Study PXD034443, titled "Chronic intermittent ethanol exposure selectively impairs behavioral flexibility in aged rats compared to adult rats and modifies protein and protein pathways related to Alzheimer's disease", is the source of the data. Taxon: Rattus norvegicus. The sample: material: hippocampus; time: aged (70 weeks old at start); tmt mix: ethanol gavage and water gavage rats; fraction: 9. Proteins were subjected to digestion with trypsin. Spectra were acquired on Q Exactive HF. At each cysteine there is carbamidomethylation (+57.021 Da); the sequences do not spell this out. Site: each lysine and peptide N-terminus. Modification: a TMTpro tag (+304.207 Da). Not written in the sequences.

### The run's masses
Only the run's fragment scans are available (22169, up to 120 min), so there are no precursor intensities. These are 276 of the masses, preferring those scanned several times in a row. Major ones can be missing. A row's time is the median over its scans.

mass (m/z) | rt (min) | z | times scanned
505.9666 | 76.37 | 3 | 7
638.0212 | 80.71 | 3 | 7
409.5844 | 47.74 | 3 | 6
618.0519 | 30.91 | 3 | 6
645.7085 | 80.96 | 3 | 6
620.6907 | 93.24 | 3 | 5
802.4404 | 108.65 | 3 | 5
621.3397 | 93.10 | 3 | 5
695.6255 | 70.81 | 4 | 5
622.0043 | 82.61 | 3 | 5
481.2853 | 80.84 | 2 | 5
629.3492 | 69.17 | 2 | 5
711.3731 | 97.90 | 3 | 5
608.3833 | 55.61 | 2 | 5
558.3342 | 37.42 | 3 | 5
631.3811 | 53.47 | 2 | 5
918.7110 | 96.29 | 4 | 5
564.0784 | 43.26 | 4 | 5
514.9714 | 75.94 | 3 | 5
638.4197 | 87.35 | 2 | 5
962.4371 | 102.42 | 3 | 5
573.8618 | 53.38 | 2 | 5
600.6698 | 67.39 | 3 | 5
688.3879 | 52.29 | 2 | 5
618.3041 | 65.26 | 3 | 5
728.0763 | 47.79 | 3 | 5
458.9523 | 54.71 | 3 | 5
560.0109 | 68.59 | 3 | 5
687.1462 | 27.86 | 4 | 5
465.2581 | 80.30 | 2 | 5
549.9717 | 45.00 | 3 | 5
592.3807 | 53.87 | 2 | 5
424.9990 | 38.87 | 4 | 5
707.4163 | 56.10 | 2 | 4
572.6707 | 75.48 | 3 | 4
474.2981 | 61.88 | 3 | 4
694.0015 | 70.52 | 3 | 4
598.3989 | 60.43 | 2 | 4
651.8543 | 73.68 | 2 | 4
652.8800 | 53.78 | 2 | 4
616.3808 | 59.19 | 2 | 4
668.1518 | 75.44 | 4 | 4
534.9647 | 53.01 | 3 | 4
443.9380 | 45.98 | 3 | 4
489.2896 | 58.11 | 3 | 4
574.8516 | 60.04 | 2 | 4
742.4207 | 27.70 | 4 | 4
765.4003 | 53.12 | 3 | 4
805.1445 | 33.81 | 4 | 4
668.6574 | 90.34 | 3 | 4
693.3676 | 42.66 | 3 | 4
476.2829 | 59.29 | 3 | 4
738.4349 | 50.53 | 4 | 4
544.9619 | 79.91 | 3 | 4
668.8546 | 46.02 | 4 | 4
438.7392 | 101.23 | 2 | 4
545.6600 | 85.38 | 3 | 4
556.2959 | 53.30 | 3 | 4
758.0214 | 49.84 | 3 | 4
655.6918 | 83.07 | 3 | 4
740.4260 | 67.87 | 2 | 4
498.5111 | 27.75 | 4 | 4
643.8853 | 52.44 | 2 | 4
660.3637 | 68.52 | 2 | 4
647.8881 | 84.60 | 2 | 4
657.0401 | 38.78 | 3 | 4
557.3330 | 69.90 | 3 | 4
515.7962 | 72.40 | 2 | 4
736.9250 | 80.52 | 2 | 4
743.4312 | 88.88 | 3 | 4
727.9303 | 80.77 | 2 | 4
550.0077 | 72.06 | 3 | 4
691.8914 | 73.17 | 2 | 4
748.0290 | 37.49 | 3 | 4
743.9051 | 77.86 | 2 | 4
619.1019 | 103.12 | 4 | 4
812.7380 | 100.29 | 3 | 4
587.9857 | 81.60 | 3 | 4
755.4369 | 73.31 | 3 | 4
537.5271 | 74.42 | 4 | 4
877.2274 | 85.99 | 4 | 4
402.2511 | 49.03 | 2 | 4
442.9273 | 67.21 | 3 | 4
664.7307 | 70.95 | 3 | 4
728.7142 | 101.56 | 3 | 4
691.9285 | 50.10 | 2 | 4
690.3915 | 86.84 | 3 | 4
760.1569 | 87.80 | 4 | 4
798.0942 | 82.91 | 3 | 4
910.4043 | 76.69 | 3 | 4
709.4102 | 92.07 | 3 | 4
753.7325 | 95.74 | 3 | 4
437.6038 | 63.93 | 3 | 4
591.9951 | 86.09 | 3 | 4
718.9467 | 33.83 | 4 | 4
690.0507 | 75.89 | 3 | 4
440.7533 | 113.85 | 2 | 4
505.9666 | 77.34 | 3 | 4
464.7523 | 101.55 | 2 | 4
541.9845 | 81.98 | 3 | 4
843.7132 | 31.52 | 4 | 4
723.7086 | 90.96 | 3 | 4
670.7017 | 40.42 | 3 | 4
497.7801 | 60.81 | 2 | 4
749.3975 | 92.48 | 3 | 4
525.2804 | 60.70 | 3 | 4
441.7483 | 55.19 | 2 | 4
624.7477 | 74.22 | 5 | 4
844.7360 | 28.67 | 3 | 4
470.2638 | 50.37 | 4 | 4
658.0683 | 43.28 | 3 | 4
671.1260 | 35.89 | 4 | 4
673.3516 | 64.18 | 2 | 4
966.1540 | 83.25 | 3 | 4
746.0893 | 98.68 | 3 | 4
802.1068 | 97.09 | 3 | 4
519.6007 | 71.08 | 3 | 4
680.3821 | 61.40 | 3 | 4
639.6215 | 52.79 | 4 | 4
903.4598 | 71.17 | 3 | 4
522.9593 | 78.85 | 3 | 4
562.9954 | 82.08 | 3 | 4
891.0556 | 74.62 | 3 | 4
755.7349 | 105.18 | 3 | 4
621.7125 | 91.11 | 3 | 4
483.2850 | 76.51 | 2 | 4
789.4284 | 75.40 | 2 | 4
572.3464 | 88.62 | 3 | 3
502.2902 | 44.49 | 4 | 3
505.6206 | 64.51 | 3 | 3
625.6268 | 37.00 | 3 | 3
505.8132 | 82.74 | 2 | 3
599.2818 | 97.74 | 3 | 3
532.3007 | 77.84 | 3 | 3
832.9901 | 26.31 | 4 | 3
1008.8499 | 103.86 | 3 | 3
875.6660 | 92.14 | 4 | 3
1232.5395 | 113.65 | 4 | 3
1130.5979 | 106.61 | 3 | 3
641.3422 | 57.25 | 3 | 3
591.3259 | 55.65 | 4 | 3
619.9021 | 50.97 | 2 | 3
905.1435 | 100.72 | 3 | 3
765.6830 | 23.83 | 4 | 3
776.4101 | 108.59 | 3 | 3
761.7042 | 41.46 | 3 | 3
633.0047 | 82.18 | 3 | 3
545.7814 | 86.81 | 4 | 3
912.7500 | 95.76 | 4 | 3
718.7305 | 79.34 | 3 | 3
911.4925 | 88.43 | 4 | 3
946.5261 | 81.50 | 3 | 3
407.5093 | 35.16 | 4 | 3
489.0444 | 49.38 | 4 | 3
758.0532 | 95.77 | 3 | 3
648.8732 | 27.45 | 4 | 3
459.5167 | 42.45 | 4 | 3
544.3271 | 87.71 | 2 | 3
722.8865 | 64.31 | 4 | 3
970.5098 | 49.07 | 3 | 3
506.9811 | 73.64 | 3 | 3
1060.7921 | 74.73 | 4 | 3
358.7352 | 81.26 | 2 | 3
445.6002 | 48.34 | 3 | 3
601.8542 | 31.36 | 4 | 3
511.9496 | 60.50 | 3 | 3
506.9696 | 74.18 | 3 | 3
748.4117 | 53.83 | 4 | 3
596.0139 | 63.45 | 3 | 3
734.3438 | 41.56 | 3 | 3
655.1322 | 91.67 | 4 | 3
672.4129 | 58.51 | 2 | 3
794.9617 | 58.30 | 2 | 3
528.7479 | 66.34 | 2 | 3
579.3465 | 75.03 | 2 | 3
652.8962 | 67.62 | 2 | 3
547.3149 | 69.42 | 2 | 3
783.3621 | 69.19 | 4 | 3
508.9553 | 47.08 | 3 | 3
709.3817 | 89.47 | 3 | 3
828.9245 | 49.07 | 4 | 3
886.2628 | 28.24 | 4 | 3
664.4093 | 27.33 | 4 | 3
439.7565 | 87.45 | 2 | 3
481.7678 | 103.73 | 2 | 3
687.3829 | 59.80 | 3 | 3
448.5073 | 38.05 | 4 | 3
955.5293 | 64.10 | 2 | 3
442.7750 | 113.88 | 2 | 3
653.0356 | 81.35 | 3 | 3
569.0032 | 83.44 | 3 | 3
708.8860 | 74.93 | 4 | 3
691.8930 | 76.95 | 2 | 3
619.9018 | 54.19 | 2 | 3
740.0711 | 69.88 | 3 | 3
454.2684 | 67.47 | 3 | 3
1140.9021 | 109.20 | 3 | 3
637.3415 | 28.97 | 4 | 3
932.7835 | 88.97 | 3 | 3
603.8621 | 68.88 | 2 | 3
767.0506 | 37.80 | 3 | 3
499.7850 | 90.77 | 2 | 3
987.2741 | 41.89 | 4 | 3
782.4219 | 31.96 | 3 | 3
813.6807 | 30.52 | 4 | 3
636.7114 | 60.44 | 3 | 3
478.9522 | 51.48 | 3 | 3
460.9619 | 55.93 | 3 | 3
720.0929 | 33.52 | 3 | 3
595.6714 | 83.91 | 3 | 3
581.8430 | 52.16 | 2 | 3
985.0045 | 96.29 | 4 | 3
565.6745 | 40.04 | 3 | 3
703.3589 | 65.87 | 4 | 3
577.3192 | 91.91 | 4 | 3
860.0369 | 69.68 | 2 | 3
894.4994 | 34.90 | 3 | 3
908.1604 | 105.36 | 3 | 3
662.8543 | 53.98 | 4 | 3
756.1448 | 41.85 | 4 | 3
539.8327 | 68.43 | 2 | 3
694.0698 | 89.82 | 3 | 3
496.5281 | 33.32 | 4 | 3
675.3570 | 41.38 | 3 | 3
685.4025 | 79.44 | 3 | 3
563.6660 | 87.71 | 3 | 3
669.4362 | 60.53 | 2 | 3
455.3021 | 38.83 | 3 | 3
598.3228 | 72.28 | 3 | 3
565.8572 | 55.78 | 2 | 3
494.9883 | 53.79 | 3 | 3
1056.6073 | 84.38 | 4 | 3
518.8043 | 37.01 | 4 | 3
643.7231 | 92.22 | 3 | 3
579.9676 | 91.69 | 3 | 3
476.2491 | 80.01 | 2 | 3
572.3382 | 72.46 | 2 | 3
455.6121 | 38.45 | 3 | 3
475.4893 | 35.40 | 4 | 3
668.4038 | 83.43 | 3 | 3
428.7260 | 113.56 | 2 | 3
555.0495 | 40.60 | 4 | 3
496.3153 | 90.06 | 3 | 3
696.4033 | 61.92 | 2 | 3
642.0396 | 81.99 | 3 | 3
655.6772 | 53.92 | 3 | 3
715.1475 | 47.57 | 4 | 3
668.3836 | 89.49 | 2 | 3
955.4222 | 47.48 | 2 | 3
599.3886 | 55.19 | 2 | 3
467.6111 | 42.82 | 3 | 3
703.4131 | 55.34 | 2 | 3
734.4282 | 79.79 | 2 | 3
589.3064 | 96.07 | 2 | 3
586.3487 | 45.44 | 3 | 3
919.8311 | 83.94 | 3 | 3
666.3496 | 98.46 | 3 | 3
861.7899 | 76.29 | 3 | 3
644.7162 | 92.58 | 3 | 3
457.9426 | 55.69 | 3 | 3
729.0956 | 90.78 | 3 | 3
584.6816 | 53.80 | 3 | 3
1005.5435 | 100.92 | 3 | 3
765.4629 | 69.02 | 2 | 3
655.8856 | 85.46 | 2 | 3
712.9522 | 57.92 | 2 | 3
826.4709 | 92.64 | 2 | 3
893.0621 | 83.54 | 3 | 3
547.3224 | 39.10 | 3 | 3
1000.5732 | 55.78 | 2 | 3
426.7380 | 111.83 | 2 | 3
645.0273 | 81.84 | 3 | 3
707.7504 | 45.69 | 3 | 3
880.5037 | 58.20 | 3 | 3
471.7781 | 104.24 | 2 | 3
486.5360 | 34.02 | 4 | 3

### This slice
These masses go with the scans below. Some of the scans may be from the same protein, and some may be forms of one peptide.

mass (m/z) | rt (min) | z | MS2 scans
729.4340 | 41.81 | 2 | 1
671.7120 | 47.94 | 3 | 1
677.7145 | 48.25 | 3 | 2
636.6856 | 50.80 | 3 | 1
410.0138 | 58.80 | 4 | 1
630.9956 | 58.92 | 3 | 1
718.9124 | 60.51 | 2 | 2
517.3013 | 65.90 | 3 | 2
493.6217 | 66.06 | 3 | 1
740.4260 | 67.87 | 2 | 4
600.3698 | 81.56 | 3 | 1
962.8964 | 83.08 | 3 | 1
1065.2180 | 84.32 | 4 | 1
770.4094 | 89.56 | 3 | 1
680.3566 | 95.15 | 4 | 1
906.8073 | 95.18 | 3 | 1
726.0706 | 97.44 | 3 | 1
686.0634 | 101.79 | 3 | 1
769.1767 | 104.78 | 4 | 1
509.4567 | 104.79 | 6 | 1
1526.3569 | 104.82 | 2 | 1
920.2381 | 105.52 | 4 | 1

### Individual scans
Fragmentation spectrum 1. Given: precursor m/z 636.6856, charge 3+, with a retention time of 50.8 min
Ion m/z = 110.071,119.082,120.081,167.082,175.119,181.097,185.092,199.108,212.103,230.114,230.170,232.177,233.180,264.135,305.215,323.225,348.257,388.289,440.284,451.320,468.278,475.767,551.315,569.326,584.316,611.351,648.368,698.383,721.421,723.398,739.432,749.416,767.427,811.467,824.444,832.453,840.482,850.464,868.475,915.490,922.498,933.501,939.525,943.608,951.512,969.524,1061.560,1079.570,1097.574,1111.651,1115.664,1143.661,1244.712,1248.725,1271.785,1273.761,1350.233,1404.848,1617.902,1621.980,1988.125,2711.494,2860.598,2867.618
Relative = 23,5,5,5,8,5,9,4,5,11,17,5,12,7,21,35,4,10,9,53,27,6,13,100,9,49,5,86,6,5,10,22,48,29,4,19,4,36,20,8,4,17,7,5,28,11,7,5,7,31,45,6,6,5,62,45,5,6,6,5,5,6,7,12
Assignments: 451.320 = y1, 611.351 = y2, 698.383 = y3, 811.467 = y4, 939.525 = y5, 468.278 = b1, 569.326 = b2, 767.427 = b4, 868.475 = b5, 969.524 = b6, 1097.574 = b7, 922.498 = y5-NH3, 551.315 = b2-H2O, 648.368 = b3-H2O, 749.416 = b4-H2O, 850.464 = b5-H2O, 951.512 = b6-H2O, 1079.570 = b7-H2O, 440.284 = a1, 739.432 = a4, 840.482 = a5, 181.097 = internal TP-H2O, 199.108 = internal TP, 212.103 = internal TQ-H2O, 230.114 = internal TQ, 305.215 = tag ion
Proposed peptides: {"YTPTTTQLSCK": "99%"}
Protein: Netrin receptor UNC5D (Unc5d, F1LW30)

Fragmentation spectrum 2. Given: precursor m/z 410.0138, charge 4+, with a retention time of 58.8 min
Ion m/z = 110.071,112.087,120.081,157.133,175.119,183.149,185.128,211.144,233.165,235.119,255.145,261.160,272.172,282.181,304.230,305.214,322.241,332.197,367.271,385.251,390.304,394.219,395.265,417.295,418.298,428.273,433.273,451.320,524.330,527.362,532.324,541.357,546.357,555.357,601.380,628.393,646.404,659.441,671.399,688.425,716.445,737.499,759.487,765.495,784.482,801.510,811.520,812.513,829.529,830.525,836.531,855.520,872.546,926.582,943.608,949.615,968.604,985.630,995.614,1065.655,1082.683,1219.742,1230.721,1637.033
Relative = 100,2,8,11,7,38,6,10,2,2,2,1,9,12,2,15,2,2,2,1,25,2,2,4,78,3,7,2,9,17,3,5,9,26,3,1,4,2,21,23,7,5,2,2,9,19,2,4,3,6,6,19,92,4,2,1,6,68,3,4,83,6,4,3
Assignments: 175.119 = y1, 272.172 = y2, 428.273 = y3, 541.357 = y4, 688.425 = y5, 801.510 = y6, 872.546 = y7, 985.630 = y8, 1082.683 = y9, 1219.742 = y10, 418.298 = b1, 555.357 = b2, 765.495 = b4, 836.531 = b5, 949.615 = b6, 255.145 = y2-NH3, 524.330 = y4-NH3, 671.399 = y5-NH3, 784.482 = y6-NH3, 855.520 = y7-NH3, 968.604 = y8-NH3, 1065.655 = y9-NH3, 390.304 = a1, 527.362 = a2, 737.499 = a4, 1637.033 = precursor, 157.133 = internal IA-CO, 183.149 = internal PI-CO, 185.128 = internal IA, 211.144 = internal PI, 233.165 = internal IF-CO, 235.119 = internal HP, 261.160 = internal IF, 282.181 = internal PIA, 332.197 = internal AIF, 395.265 = internal PIAI, 110.071 = immonium H, 112.087 = immonium R-NH3, 120.081 = immonium F, 305.214 = tag ion
Proposed peptides: {"LHPIAIFIRPR": "99%"}
Protein: Disks large homolog 4 (Dlg4, P31016)

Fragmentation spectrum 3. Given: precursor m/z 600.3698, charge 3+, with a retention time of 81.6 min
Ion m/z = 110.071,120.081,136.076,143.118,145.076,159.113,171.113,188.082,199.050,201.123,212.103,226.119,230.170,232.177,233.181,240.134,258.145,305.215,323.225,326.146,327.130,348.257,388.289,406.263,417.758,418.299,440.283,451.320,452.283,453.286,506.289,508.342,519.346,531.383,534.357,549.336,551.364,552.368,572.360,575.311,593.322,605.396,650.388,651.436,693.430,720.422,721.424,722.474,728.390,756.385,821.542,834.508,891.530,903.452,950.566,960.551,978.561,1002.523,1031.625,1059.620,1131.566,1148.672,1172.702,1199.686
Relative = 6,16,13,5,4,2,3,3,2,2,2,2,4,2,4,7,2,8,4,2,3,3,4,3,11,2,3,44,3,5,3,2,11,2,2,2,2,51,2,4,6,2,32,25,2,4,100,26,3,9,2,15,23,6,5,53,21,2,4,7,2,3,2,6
Assignments: 451.320 = y1, 552.368 = y2, 651.436 = y3, 722.474 = y4, 821.542 = y5, 406.263 = b1, 519.346 = b2, 650.388 = b3, 721.424 = b4, 834.508 = b5, 891.530 = b6, 978.561 = b7, 1148.672 = b9, 534.357 = y2-H2O, 960.551 = b7-H2O, 1059.620 = b8-H2O, 693.430 = a4, 950.566 = a7, 143.118 = internal LG-CO, 171.113 = internal LG, 201.123 = internal VT, 240.134 = internal LGS-H2O, 258.145 = internal LGS, 305.215 = tag ion
Proposed peptides: {"TLMALGSVAVTK": "99%"}
Protein: Transgelin-3 (Tagln3, P37805)

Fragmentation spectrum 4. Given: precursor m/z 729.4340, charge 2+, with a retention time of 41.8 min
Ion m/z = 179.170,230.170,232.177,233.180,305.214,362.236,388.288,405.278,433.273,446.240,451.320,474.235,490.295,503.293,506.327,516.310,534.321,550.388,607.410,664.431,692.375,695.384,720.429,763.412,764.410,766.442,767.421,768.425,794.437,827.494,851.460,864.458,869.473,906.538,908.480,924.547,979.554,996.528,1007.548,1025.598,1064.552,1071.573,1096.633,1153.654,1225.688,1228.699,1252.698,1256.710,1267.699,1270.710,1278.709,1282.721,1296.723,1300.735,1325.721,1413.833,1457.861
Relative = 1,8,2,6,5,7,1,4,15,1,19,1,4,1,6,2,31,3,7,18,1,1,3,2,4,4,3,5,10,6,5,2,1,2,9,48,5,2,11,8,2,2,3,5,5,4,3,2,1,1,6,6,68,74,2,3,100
Assignments: 451.320 = y1, 550.388 = y2, 607.410 = y3, 664.431 = y4, 827.494 = y5, 924.547 = y6, 1025.598 = y7, 1096.633 = y8, 362.236 = b1, 433.273 = b2, 534.321 = b3, 794.437 = b5, 851.460 = b6, 908.480 = b7, 1007.548 = b8, 516.310 = b3-H2O, 405.278 = a2, 506.327 = a3, 766.442 = a5, 979.554 = a8, 720.429 = precursor-H2O(2+), 1457.861 = precursor, 474.235 = internal PYGGV, 305.214 = tag ion
Proposed peptides: {"GATPYGGVK": "99%"}
Protein: Acetyl-CoA acetyltransferase, mitochondrial (Acat1, P17764)

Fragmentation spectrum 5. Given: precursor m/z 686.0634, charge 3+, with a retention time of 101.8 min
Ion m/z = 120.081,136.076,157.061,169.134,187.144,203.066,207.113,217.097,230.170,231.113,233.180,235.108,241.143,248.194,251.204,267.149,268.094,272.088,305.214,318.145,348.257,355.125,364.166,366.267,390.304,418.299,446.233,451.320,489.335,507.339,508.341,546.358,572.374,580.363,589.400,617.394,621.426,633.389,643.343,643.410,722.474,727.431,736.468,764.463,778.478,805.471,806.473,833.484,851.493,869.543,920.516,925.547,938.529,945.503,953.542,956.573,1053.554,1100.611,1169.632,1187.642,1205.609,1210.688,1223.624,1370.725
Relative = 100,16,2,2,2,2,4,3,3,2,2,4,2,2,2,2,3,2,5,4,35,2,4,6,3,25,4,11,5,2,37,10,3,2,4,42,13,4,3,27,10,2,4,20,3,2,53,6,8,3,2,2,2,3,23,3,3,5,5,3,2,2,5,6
Assignments: 451.320 = y1, 508.341 = y2, 621.426 = y3, 722.474 = y4, 869.543 = y5, 956.573 = y6, 418.299 = b1, 572.374 = b3, 643.410 = b4, 806.473 = b5, 953.542 = b6, 1100.611 = b7, 1187.642 = b8, 1169.632 = b8-H2O, 390.304 = a1, 778.478 = a5, 925.547 = a6, 207.113 = internal AY-CO, 235.108 = internal AY, 120.081 = immonium F, 136.076 = immonium Y, 305.214 = tag ion
Proposed peptides: {"LPGAYFFSFTLGK": "99%"}
Protein: Complement C1q tumor necrosis factor-related protein 4 (C1qtnf4, A6HN85)

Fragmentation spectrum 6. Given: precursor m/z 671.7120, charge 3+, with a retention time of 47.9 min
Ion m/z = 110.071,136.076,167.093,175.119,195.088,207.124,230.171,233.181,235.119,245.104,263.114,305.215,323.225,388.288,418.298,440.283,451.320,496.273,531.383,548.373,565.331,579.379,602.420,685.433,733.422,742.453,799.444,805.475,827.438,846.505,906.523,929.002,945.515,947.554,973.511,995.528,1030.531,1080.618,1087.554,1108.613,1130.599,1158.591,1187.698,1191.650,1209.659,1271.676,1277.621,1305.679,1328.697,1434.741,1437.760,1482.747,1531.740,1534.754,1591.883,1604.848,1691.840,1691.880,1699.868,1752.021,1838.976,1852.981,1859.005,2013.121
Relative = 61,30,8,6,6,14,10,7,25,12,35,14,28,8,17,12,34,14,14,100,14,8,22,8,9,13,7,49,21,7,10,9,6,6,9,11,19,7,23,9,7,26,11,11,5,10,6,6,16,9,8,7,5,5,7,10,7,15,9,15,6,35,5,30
Assignments: 451.320 = y1, 548.373 = y2, 685.433 = y3, 742.453 = y4, 1482.747 = y13, 418.298 = b1, 531.383 = b2, 602.420 = b3, 973.511 = b7, 1030.531 = b8, 1087.554 = b9, 1158.591 = b10, 1271.676 = b11, 1328.697 = b12, 1080.618 = y9-NH3, 945.515 = a7, 1130.599 = a10, 2013.121 = precursor, 110.071 = immonium H, 305.215 = tag ion
Proposed peptides: {"IIACD[Dehydrated]GGGGALGHPK": "85%"}
Protein: NADH dehydrogenase [ubiquinone] iron-sulfur protein 6, mitochondrial (Ndufs6, P52504)

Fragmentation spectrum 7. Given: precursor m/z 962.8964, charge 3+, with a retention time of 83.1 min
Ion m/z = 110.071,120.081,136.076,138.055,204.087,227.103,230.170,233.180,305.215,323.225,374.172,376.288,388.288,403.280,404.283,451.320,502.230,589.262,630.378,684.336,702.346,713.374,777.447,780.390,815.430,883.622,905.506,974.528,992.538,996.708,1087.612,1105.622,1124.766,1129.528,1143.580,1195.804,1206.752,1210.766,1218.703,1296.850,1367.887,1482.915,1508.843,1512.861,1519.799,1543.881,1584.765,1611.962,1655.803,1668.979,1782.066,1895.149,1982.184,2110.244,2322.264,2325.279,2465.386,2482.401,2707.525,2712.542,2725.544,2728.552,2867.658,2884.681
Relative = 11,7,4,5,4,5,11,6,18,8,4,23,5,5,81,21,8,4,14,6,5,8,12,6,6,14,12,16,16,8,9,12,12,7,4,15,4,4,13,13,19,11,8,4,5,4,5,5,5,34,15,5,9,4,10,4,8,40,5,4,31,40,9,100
Assignments: 451.320 = y1, 883.622 = y2, 996.708 = y3, 1124.766 = y4, 1195.804 = y5, 1296.850 = y6, 1367.887 = y7, 1482.915 = y8, 1611.962 = y9, 1668.979 = y10, 1782.066 = y11, 1895.149 = y12, 1982.184 = y13, 2110.244 = y14, 404.283 = b1, 630.378 = b3, 777.447 = b4, 905.506 = b5, 992.538 = b6, 1105.622 = b7, 1218.703 = b8, 1519.799 = b11, 2465.386 = y17-H2O, 974.528 = b6-H2O, 1087.612 = b7-H2O, 376.288 = a1, 227.103 = internal PE, 374.172 = internal PEF, 502.230 = internal PEFQ, 589.262 = internal PEFQS, 702.346 = internal PEFQSL, 120.081 = immonium F, 305.215 = tag ion
Proposed peptides: {"VPEFQSLIGEDATAQLKK": "99%"}
Protein: Mannose-6-phosphate isomerase (Mpi, Q68FX1)

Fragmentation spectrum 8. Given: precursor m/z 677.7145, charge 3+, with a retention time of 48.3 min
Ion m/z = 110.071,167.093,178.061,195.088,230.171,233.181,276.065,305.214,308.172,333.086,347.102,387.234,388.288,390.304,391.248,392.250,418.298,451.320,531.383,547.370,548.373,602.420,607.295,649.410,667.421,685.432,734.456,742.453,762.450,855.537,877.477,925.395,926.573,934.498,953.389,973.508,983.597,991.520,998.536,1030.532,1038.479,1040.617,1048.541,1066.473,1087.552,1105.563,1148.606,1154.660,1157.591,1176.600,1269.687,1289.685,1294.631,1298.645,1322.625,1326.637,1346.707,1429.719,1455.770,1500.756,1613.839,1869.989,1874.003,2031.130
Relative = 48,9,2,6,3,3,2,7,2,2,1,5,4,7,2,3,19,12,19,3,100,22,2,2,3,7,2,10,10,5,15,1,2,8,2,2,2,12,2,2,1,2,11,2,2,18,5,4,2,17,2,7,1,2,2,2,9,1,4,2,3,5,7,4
Compared with scan 6, this peptide measures about 18.01 Da heavier. The peaks in common include scan 6's b1, b2, b3, y1, y2, y3 and y4. Moved by the same mass: scan 6's b7 to 991.520, b8 to 1048.541, b9 to 1105.563, b10 to 1176.600, b11 to 1289.685.
Assignments: 451.320 = y1, 548.373 = y2, 685.432 = y3, 742.453 = y4, 855.537 = y5, 926.573 = y6, 983.597 = y7, 1040.617 = y8, 1154.660 = y10, 1269.687 = y11, 1429.719 = y12, 1500.756 = y13, 1613.839 = y14, 418.298 = b1, 531.383 = b2, 602.420 = b3, 762.450 = b4, 877.477 = b5, 934.498 = b6, 991.520 = b7, 1048.541 = b8, 1105.563 = b9, 1176.600 = b10, 1289.685 = b11, 1346.707 = b12, 667.421 = y3-H2O, 973.508 = b7-H2O, 1030.532 = b8-H2O, 1087.552 = b9-H2O, 390.304 = a1, 734.456 = a4, 1148.606 = a10, 2031.130 = precursor, 167.093 = internal GH-CO, 195.088 = internal GH, 276.065 = internal CD, 308.172 = internal LGH, 333.086 = internal CDG, 347.102 = internal ACD, 110.071 = immonium H, 305.214 = tag ion
Proposed peptides: {"IIACDGGGGALGHPK": "99%"}
Protein: NADH dehydrogenase [ubiquinone] iron-sulfur protein 6, mitochondrial (Ndufs6, P52504)

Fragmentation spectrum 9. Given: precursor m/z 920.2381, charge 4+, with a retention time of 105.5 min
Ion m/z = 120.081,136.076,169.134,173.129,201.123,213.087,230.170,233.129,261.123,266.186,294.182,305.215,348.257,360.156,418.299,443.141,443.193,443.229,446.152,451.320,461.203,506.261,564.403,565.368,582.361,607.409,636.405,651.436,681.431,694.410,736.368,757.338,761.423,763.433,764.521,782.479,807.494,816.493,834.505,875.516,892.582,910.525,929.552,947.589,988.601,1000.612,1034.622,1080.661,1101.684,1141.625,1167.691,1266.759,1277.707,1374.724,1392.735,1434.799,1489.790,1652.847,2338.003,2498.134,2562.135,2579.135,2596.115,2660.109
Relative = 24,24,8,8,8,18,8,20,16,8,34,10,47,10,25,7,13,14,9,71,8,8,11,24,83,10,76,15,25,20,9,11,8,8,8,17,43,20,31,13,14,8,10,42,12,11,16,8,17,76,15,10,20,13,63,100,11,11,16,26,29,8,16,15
Assignments: 451.320 = y1, 582.361 = y2, 681.431 = y3, 782.479 = y4, 929.552 = y5, 1141.625 = y7, 1434.799 = y10, 418.299 = b1, 565.368 = b2, 636.405 = b3, 834.505 = b5, 947.589 = b6, 1034.622 = b7, 1277.707 = b9, 1392.735 = b10, 1489.790 = b11, 1652.847 = b12, 816.493 = b5-H2O, 1374.724 = b10-H2O, 173.129 = internal LS-CO, 201.123 = internal LS, 213.087 = internal DP, 233.129 = internal PY-CO, 261.123 = internal PY, 294.182 = internal PPV, 360.156 = internal PDF, 446.152 = internal SQDD, 461.203 = internal PDFT, 506.261 = internal PPVPD, 120.081 = immonium F, 136.076 = immonium Y, 305.215 = tag ion
Proposed peptides: {"LFAPTLSQDDPYLSIYDPPVPDFTVMK": "99%"}
Protein: Mannose-6-phosphate isomerase (Mpi, Q68FX1)

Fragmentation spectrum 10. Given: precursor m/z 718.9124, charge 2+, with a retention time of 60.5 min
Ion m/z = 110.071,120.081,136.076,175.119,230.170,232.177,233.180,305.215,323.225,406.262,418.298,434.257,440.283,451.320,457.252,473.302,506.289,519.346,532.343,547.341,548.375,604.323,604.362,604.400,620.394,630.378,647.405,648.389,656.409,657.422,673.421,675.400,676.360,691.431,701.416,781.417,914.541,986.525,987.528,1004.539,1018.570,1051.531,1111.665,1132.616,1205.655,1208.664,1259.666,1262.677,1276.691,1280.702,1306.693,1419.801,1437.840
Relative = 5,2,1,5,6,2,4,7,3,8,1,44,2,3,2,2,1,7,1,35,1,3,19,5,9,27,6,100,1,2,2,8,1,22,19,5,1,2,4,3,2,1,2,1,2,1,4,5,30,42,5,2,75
Assignments: 175.119 = y1, 656.409 = y6, 1018.570 = y9, 506.289 = b2, 781.417 = b4, 120.081 = immonium F, 305.215 = tag ion
Proposed peptides: {"NSFQPISALR": "90%"}
Protein: RNA-binding protein 10 (Rbm10, P70501)

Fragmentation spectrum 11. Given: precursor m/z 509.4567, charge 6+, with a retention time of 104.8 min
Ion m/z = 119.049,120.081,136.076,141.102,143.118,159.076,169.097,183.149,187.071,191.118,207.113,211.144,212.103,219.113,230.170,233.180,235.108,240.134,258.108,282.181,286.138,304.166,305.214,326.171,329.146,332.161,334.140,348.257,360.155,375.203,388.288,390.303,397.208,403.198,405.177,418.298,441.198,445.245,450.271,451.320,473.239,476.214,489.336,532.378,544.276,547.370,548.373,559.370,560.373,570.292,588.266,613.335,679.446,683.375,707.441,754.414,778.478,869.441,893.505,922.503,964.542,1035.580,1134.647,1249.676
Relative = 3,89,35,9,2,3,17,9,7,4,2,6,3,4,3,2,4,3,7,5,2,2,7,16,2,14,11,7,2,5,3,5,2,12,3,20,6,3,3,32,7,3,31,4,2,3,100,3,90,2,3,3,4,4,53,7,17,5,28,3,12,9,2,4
Assignments: 451.320 = y1, 548.373 = y2, 418.298 = b1, 489.336 = b2, 560.373 = b3, 707.441 = b4, 778.478 = b5, 893.505 = b6, 964.542 = b7, 1035.580 = b8, 1134.647 = b9, 1249.676 = b10, 390.303 = a1, 532.378 = a3, 679.446 = a4, 141.102 = internal AP-CO, 159.076 = internal AD-CO, 169.097 = internal AP, 183.149 = internal PI-CO, 187.071 = internal AD, 191.118 = internal AF-CO, 207.113 = internal AY-CO, 211.144 = internal PI, 219.113 = internal AF, 235.108 = internal AY, 240.134 = internal APA, 258.108 = internal ADA, 282.181 = internal PLA, 286.138 = internal AVD, 326.171 = internal DPI, 329.146 = internal ADAA, 332.161 = internal PAY, 334.140 = internal FAD, 360.155 = internal DFP, 403.198 = internal APAY, 405.177 = internal AFAD, 441.198 = internal DPID, 450.271 = internal PLAPA, 473.239 = internal PIDF, 570.292 = internal PIDFP, 613.335 = internal PLAPAY, 683.375 = internal PIDFPL, 120.081 = immonium F, 136.076 = immonium Y, 305.214 = tag ion
Proposed peptides: {"IAAFADAAVDPIDFPLAPAYAVPK": "99%"}
Protein: Acetyl-CoA acetyltransferase, mitochondrial (Acat1, P17764)

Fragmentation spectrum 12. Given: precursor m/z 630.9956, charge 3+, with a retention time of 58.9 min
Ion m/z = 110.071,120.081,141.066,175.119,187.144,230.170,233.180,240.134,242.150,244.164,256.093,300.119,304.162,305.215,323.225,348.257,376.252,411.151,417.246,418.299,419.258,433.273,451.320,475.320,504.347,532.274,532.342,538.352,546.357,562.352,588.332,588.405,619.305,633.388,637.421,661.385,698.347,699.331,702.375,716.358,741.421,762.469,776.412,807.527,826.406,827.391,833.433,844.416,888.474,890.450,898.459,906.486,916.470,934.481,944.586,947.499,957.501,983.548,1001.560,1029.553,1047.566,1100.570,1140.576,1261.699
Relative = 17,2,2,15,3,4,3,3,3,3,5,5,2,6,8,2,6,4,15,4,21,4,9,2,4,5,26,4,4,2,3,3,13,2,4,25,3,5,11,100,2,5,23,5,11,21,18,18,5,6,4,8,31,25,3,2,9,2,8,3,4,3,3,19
Assignments: 175.119 = y1, 304.162 = y2, 417.246 = y3, 532.274 = y4, 619.305 = y5, 716.358 = y6, 844.416 = y7, 957.501 = y8, 419.258 = b1, 532.342 = b2, 661.385 = b3, 776.412 = b4, 833.433 = b5, 934.481 = b6, 1047.566 = b7, 698.347 = y6-H2O, 699.331 = y6-NH3, 826.406 = y7-H2O, 827.391 = y7-NH3, 916.470 = b6-H2O, 1029.553 = b7-H2O, 504.347 = a2, 633.388 = a3, 906.486 = a6, 242.150 = internal LQ, 300.119 = internal PSD, 305.215 = tag ion
Proposed peptides: {"NLEN[Deamidated]GTLQPSDLER": "99%"}
Protein: Serine/threonine-protein kinase 24 (Stk24, B0LT89)

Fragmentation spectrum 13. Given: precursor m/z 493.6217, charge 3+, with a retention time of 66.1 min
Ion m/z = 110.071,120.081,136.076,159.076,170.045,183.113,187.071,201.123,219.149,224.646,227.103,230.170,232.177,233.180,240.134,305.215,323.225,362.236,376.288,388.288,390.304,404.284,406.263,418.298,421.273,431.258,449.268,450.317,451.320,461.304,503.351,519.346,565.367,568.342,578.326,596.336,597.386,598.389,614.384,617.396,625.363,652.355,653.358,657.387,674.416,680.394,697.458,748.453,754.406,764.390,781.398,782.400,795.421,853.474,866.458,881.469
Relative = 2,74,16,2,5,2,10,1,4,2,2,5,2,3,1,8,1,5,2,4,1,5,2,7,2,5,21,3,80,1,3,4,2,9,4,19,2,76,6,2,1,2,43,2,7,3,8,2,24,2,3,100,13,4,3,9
Assignments: 451.320 = y1, 598.389 = y2, 697.458 = y3, 362.236 = b1, 449.268 = b2, 596.336 = b3, 653.358 = b4, 782.400 = b5, 881.469 = b6, 431.258 = b2-H2O, 578.326 = b3-H2O, 764.390 = b5-H2O, 421.273 = a2, 568.342 = a3, 625.363 = a4, 754.406 = a5, 853.474 = a6, 159.076 = internal GE-CO, 187.071 = internal GE, 120.081 = immonium F, 305.215 = tag ion
Proposed peptides: {"GSFGEVFK": "99%"}
Protein: Serine/threonine-protein kinase 24 (Stk24, B0LT89)

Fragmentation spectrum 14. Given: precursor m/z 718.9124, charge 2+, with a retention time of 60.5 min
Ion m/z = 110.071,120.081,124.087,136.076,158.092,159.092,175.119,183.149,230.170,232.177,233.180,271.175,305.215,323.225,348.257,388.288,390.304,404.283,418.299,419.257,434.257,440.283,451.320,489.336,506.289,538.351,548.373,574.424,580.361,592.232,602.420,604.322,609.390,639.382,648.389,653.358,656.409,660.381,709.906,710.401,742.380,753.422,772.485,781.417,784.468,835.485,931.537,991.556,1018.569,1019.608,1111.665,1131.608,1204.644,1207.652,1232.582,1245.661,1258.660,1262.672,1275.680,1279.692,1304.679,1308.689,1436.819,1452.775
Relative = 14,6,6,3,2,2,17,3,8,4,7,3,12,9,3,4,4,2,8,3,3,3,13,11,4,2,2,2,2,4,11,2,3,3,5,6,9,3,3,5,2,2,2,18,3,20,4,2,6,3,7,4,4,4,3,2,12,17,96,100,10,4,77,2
Same precursor as scan 10 and at about the same time. Shared peaks include scan 10's b2, b4, y1, y6 and y9.
Assignments: 175.119 = y1, 656.409 = y6, 784.468 = y7, 931.537 = y8, 1018.569 = y9, 419.257 = b1, 506.289 = b2, 653.358 = b3, 781.417 = b4, 991.556 = b6, 158.092 = y1-NH3, 271.175 = y2-NH3, 639.382 = y6-NH3, 1131.608 = b8-H2O, 753.422 = a4, 709.906 = precursor-H2O(2+), 710.401 = precursor-NH3(2+), 1436.819 = precursor, 120.081 = immonium F, 305.215 = tag ion
Proposed peptides: {"NSFQPISALR": "99%"}
Protein: RNA-binding protein 10 (Rbm10, P70501)
Likely interfering peptide: IAIPEASK/2 at m/z 718.95, with 451.320 = y1, 489.336 = b2, 538.351 = y2, 602.420 = b3, 609.390 = y3, 835.485 = y5, 1019.608 = y7

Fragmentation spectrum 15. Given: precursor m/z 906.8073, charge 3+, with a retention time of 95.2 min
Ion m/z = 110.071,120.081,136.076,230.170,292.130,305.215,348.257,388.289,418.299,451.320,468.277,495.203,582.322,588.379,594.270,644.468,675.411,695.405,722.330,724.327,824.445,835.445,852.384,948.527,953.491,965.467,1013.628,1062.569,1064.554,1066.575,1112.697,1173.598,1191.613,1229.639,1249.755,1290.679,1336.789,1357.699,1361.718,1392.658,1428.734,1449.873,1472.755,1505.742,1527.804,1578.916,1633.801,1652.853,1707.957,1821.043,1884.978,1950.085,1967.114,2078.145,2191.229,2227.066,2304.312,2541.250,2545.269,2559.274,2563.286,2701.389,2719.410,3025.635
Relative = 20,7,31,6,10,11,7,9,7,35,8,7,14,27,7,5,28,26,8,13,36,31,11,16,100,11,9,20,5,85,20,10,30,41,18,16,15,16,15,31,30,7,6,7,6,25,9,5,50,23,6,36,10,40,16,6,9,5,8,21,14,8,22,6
Assignments: 451.320 = y1, 588.379 = y2, 675.411 = y3, 835.445 = y4, 948.527 = y5, 1062.569 = y6, 1191.613 = y7, 1290.679 = y8, 1361.718 = y9, 1652.853 = y11, 468.277 = b1, 582.322 = b2, 695.405 = b3, 824.445 = b4, 953.491 = b5, 1066.575 = b6, 1229.639 = b7, 1357.699 = b8, 1428.734 = b9, 1527.804 = b10, 1173.598 = y7-H2O, 1472.755 = y10-NH3, 292.130 = internal YQ, 110.071 = immonium H, 136.076 = immonium Y, 305.215 = tag ion
Proposed peptides: {"YNLEELYQAVENLCSHK": "99%"}
Protein: Cullin-4A (Cul4a, B2RYJ3)

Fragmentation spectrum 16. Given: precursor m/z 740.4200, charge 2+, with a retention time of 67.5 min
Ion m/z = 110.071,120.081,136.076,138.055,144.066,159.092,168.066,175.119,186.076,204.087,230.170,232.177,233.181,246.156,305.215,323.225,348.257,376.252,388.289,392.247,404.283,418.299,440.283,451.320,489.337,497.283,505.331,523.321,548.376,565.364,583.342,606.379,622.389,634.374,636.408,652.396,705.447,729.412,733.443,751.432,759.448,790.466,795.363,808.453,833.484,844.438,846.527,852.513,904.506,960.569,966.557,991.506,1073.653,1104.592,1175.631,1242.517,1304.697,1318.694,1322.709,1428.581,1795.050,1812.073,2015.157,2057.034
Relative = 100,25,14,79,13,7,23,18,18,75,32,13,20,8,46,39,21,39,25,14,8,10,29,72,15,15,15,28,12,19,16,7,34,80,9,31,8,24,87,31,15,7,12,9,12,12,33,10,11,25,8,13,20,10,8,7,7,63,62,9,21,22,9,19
Assignments: 451.320 = y1, 729.412 = y3, 844.438 = y4, 991.506 = y5, 1104.592 = y6, 376.252 = b1, 489.337 = b2, 636.408 = b3, 751.432 = b4, 348.257 = a1, 120.081 = immonium F, 136.076 = immonium Y, 305.215 = tag ion
Proposed peptides: {"ALFDYDK": "99%"}
Protein: Disks large homolog 4 (Dlg4, P31016) (or a close relative)

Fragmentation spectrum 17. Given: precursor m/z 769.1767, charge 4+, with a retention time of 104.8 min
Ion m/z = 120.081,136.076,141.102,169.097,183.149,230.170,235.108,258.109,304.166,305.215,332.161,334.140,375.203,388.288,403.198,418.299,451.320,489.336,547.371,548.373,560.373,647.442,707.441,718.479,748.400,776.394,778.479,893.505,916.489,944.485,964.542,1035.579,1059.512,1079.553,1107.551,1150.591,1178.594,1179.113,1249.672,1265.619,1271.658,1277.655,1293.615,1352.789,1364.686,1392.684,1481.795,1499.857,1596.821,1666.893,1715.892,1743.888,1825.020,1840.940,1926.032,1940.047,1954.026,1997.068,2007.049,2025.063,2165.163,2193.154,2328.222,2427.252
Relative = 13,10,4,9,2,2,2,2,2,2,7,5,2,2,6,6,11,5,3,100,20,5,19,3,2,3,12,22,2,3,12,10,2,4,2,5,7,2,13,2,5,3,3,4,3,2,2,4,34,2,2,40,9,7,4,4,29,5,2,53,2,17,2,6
Compared with scan 11, the neutral mass is about 21.98 Da heavier. The peaks in common include scan 11's b4, b5, b6, b7, b8, b10, y1 and y2.
Assignments: 451.320 = y1, 548.373 = y2, 647.442 = y3, 718.479 = y4, 1825.020 = y14, 1940.047 = y15, 418.299 = b1, 489.336 = b2, 560.373 = b3, 707.441 = b4, 778.479 = b5, 893.505 = b6, 964.542 = b7, 1035.579 = b8, 1249.672 = b10, 1596.821 = b13, 1743.888 = b14, 1840.940 = b15, 1954.026 = b16, 2025.063 = b17, 2193.154 = b19, 2427.252 = b21, 2007.049 = b17-H2O, 1715.892 = a14, 1926.032 = a16, 1997.068 = a17, 2165.163 = a19, 141.102 = internal AP-CO, 169.097 = internal AP, 235.108 = internal AY, 258.109 = internal ADA, 332.161 = internal PAY, 334.140 = internal FAD, 403.198 = internal APAY, 120.081 = immonium F, 136.076 = immonium Y, 305.215 = tag ion
Proposed peptides: {"IAAFADAAVDPIDFPLAPAYAVPK and a sodium ion in place of a proton (+21.982 Da), position not fixed by the fragments": "90%"}
Protein: Acetyl-CoA acetyltransferase, mitochondrial (Acat1, P17764)

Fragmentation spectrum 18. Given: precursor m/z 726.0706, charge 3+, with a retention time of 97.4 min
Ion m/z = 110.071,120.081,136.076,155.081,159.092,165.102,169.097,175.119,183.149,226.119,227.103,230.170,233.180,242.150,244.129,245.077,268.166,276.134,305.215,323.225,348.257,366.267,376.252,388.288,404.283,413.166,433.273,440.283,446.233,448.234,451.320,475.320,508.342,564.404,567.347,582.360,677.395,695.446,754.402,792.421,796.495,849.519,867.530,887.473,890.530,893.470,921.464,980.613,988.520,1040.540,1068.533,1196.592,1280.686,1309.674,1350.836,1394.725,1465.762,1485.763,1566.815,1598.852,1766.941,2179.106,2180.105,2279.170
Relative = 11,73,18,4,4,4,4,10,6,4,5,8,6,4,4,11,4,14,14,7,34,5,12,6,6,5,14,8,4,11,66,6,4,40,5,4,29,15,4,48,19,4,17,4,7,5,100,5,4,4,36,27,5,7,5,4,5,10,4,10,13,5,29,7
Assignments: 451.320 = y1, 564.404 = y2, 695.446 = y3, 796.495 = y4, 867.530 = y5, 980.613 = y6, 376.252 = b1, 433.273 = b2, 677.395 = b4, 792.421 = b5, 921.464 = b6, 1068.533 = b7, 1196.592 = b8, 1309.674 = b9, 849.519 = y5-H2O, 348.257 = a1, 893.470 = a6, 1040.540 = a7, 155.081 = internal GP, 242.150 = internal QI, 245.077 = internal DE, 276.134 = internal FQ, 120.081 = immonium F, 305.215 = tag ion
Proposed peptides: {"AGPFDEFQIATMLK": "99%"}
Protein: a variant or close relative of Serine/threonine-protein kinase 24 (Stk24, B0LT89)

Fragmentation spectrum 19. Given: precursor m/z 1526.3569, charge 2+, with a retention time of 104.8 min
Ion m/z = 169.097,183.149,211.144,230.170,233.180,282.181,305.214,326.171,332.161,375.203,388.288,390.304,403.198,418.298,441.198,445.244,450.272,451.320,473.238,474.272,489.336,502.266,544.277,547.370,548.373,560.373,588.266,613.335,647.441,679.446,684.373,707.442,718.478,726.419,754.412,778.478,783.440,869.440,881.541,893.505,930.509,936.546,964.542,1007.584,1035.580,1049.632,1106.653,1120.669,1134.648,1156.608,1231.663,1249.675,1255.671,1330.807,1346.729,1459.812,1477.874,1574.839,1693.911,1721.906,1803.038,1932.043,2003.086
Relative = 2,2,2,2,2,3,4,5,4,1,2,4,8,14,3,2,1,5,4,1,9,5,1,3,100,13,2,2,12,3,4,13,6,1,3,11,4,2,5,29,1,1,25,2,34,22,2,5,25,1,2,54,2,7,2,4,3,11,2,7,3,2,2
Same neutral mass as scan 11, at another charge and at about the same time. Recurring here: that scan's b5, b6, b7, b8, b9, b10, y1 and y2.
Assignments: 451.320 = y1, 548.373 = y2, 647.441 = y3, 718.478 = y4, 881.541 = y5, 1049.632 = y7, 1120.669 = y8, 1330.807 = y10, 1477.874 = y11, 1803.038 = y14, 418.298 = b1, 489.336 = b2, 560.373 = b3, 707.442 = b4, 778.478 = b5, 893.505 = b6, 964.542 = b7, 1035.580 = b8, 1134.648 = b9, 1249.675 = b10, 1346.729 = b11, 1459.812 = b12, 1574.839 = b13, 1721.906 = b14, 1932.043 = b16, 2003.086 = b17, 1231.663 = b10-H2O, 390.304 = a1, 679.446 = a4, 936.546 = a7, 1007.584 = a8, 1106.653 = a9, 1693.911 = a14, 169.097 = internal AP, 183.149 = internal PI-CO, 211.144 = internal PI, 282.181 = internal PLA, 326.171 = internal DPI, 332.161 = internal PAY, 403.198 = internal APAY, 441.198 = internal DPID, 450.272 = internal PLAPA, 473.238 = internal PIDF, 502.266 = internal PAYAV, 613.335 = internal PLAPAY, 305.214 = tag ion
Proposed peptides: {"IAAFADAAVDPIDFPLAPAYAVPK": "99%"}
Protein: Acetyl-CoA acetyltransferase, mitochondrial (Acat1, P17764)

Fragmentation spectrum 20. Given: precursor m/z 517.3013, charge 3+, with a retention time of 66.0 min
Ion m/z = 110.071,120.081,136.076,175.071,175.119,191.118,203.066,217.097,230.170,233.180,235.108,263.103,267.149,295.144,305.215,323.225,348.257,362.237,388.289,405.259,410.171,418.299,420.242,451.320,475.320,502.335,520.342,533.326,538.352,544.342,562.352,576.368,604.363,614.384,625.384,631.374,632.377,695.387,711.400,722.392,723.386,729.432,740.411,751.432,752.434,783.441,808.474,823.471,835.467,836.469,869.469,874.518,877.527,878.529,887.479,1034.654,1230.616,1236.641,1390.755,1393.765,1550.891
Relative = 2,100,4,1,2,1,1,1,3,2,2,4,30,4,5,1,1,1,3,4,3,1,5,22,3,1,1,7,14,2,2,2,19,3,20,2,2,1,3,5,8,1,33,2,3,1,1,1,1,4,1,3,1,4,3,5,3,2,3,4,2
Assignments: 451.320 = y1, 614.384 = y2, 420.242 = b1, 533.326 = b2, 604.363 = b3, 751.432 = b4, 711.400 = y3-NH3, 576.368 = a3, 120.081 = immonium F, 136.076 = immonium Y, 305.215 = tag ion
Proposed peptides: {"DLAFANYK": "99%"}
Protein: Conserved oligomeric Golgi complex subunit 8 (Cog8, A6IYY8)

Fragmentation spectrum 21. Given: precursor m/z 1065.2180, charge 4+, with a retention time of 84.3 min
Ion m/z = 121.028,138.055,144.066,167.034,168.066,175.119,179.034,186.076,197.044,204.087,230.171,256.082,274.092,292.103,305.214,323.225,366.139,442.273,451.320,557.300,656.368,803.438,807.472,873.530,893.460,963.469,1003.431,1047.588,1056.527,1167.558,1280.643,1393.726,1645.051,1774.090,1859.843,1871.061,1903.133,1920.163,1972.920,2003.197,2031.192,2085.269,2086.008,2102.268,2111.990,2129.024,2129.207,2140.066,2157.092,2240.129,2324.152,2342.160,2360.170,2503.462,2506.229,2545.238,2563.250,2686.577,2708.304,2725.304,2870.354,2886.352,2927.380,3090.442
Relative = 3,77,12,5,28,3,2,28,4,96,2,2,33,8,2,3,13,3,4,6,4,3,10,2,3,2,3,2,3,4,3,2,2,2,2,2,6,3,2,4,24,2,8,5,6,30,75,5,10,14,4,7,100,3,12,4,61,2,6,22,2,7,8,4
Assignments: 175.119 = y1, 442.273 = b1, 557.300 = b2, 656.368 = b3, 803.438 = b4, 963.469 = b5, 1167.558 = b7, 1280.643 = b8, 1393.726 = b9, 138.055 = HexNAc fragment oxonium, 144.066 = HexNAc fragment oxonium, 168.066 = HexNAc-2H2O oxonium, 186.076 = HexNAc-H2O oxonium, 204.087 = HexNAc oxonium, 274.092 = NeuAc-H2O oxonium, 292.103 = NeuAc oxonium, 366.139 = HexHexNAc oxonium, 2157.092 = Y0, 2360.170 = Y1, 2506.229 = Y1+Fuc, 2563.250 = Y2, 2725.304 = Y3, 305.214 = tag ion
Proposed peptides: {"HDVFCGFLLCTN[Glycan:HexNAc5Hex4Fuc1NeuAc1]LTR": "90%"}
Protein: ADAM metallopeptidase domain 23 (Adam23, A0A8I6AMQ9)

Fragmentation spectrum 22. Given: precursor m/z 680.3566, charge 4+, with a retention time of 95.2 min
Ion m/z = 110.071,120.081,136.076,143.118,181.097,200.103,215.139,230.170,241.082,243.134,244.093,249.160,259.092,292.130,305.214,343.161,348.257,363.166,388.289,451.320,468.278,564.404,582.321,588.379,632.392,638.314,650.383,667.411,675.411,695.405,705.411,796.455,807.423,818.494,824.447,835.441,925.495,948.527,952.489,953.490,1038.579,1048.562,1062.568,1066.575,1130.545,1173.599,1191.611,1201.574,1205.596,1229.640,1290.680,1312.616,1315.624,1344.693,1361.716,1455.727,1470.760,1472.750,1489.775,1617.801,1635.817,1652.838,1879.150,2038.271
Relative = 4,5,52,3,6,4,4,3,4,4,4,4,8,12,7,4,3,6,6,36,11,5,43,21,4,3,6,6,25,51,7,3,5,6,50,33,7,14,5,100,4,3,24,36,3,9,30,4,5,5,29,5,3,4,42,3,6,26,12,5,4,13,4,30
Same neutral mass as scan 15, at another charge and at about the same time. The peaks in common include scan 15's y3, y4, y5, y6, y7, y8, y9 and y11.
Assignments: 451.320 = y1, 588.379 = y2, 675.411 = y3, 835.441 = y4, 948.527 = y5, 1062.568 = y6, 1191.611 = y7, 1290.680 = y8, 1361.716 = y9, 1489.775 = y10, 1652.838 = y11, 468.278 = b1, 582.321 = b2, 695.405 = b3, 824.447 = b4, 953.490 = b5, 1066.575 = b6, 1229.640 = b7, 1173.599 = y7-H2O, 1344.693 = y9-NH3, 1472.750 = y10-NH3, 1635.817 = y11-NH3, 807.423 = b4-NH3, 1048.562 = b6-H2O, 667.411 = a3, 796.455 = a4, 925.495 = a5, 1038.579 = a6, 200.103 = internal QA, 215.139 = internal LE-CO, 241.082 = internal EE-H2O, 243.134 = internal LE, 244.093 = internal EN, 259.092 = internal EE, 292.130 = internal YQ, 343.161 = internal VEN, 363.166 = internal YQA, 110.071 = immonium H, 136.076 = immonium Y, 305.214 = tag ion
Proposed peptides: {"YNLEELYQAVENLCSHK": "99%"}
Protein: Cullin-4A (Cul4a, B2RYJ3)

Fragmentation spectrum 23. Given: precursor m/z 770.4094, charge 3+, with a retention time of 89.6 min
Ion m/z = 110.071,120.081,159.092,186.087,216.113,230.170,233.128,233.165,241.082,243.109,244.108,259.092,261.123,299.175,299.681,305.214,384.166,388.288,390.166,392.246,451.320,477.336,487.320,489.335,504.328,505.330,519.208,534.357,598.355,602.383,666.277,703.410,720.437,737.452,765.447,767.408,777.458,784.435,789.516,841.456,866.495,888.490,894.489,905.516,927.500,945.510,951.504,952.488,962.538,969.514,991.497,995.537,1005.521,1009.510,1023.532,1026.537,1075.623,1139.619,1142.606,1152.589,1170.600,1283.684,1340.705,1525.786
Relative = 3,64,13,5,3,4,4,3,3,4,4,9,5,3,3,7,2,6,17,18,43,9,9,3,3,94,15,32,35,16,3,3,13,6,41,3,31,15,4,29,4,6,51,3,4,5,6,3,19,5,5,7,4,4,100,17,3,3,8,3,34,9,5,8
Assignments: 451.320 = y1, 598.355 = y2, 299.681 = y2(2+), 784.435 = y3, 841.456 = y4, 969.514 = y5, 1026.537 = y6, 1139.619 = y7, 392.246 = b1, 505.330 = b2, 602.383 = b3, 765.447 = b4, 894.489 = b5, 1023.532 = b6, 1170.600 = b7, 1283.684 = b8, 1340.705 = b9, 1525.786 = b11, 534.357 = y2-CH4SO, 720.437 = y3-CH4SO, 767.408 = y3-NH3, 777.458 = y4-CH4SO, 905.516 = y5-CH4SO, 952.488 = y5-NH3, 962.538 = y6-CH4SO, 1009.510 = y6-NH3, 1075.623 = y7-CH4SO, 487.320 = b2-H2O, 1005.521 = b6-H2O, 1152.589 = b7-H2O, 477.336 = a2, 737.452 = a4, 866.495 = a5, 995.537 = a6, 1142.606 = a7, 186.087 = internal GQ, 216.113 = internal GW-CO, 233.128 = internal PY-CO, 241.082 = internal EE-H2O, 243.109 = internal GQG, 244.108 = internal GW, 259.092 = internal EE, 261.123 = internal PY, 390.166 = internal PYE, 519.208 = internal PYEE, 666.277 = internal PYEEF, 120.081 = immonium F, 159.092 = immonium W, 305.214 = tag ion
Proposed peptides: {"SIPYEEFLGQGWM[Oxidation]K": "99%"}
Protein: Ras-specific guanine nucleotide-releasing factor 2 (Rasgrf2, Q99JE4)

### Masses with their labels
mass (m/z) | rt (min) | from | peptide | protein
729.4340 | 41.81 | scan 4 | GATPYGGVK | Acat1
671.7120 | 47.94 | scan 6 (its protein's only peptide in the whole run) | IIACD[Dehydrated]GGGGALGHPK | Ndufs6 (rests on one peptide)
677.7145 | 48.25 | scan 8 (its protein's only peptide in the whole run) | IIACDGGGGALGHPK | Ndufs6 (rests on one peptide)
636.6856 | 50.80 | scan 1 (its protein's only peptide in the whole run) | YTPTTTQLSCK | Unc5d (rests on one peptide)
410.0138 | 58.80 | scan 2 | LHPIAIFIRPR | Dlg4
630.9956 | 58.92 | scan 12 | NLEN[Deamidated]GTLQPSDLER | Stk24
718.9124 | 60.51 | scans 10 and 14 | NSFQPISALR | Rbm10
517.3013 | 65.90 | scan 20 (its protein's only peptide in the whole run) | DLAFANYK | Cog8 (rests on one peptide)
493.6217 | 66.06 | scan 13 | GSFGEVFK | Stk24
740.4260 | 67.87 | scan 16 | ALFDYDK | Dlg4 (or a close relative)
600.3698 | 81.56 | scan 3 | TLMALGSVAVTK | Tagln3
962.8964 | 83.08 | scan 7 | VPEFQSLIGEDATAQLKK | Mpi
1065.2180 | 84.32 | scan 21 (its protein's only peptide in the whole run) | HDVFCGFLLCTN[Glycan:HexNAc5Hex4Fuc1NeuAc1]LTR | Adam23 (rests on one peptide)
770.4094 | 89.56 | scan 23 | SIPYEEFLGQGWM[Oxidation]K | Rasgrf2
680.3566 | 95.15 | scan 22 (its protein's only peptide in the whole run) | YNLEELYQAVENLCSHK | Cul4a (rests on one peptide)
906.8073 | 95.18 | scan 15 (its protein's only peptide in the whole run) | YNLEELYQAVENLCSHK | Cul4a (rests on one peptide)
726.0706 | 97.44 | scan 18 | AGPFDEFQIATMLK | a variant or close relative of Stk24
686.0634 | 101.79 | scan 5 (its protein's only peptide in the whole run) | LPGAYFFSFTLGK | C1qtnf4 (rests on one peptide)
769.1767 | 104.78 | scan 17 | IAAFADAAVDPIDFPLAPAYAVPK, carrying a sodium ion in place of a proton (+21.982 Da) at an undetermined site | Acat1
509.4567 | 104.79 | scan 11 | IAAFADAAVDPIDFPLAPAYAVPK | Acat1
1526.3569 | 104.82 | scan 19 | IAAFADAAVDPIDFPLAPAYAVPK | Acat1
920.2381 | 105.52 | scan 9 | LFAPTLSQDDPYLSIYDPPVPDFTVMK | Mpi

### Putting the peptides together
- Scans 2 and 16: 2 peptides of Disks large homolog 4 (Dlg4, P31016). These scans cover residues 435-441 and 643-653 of its 724 residues. 1 of the peptides could also come from a close relative.
- Scans 4, 11, 17 and 19: 2 peptides of Acetyl-CoA acetyltransferase, mitochondrial (Acat1, P17764). These scans cover residues 163-171 and 309-332 of its 424 residues.
- Scans 7 and 9: 2 peptides of Mannose-6-phosphate isomerase (Mpi, Q68FX1). These scans cover residues 164-181 and 323-349 of its 423 residues.
- Scans 12, 13 and 18: 3 peptides of Serine/threonine-protein kinase 24 (Stk24, B0LT89) or of its close relatives.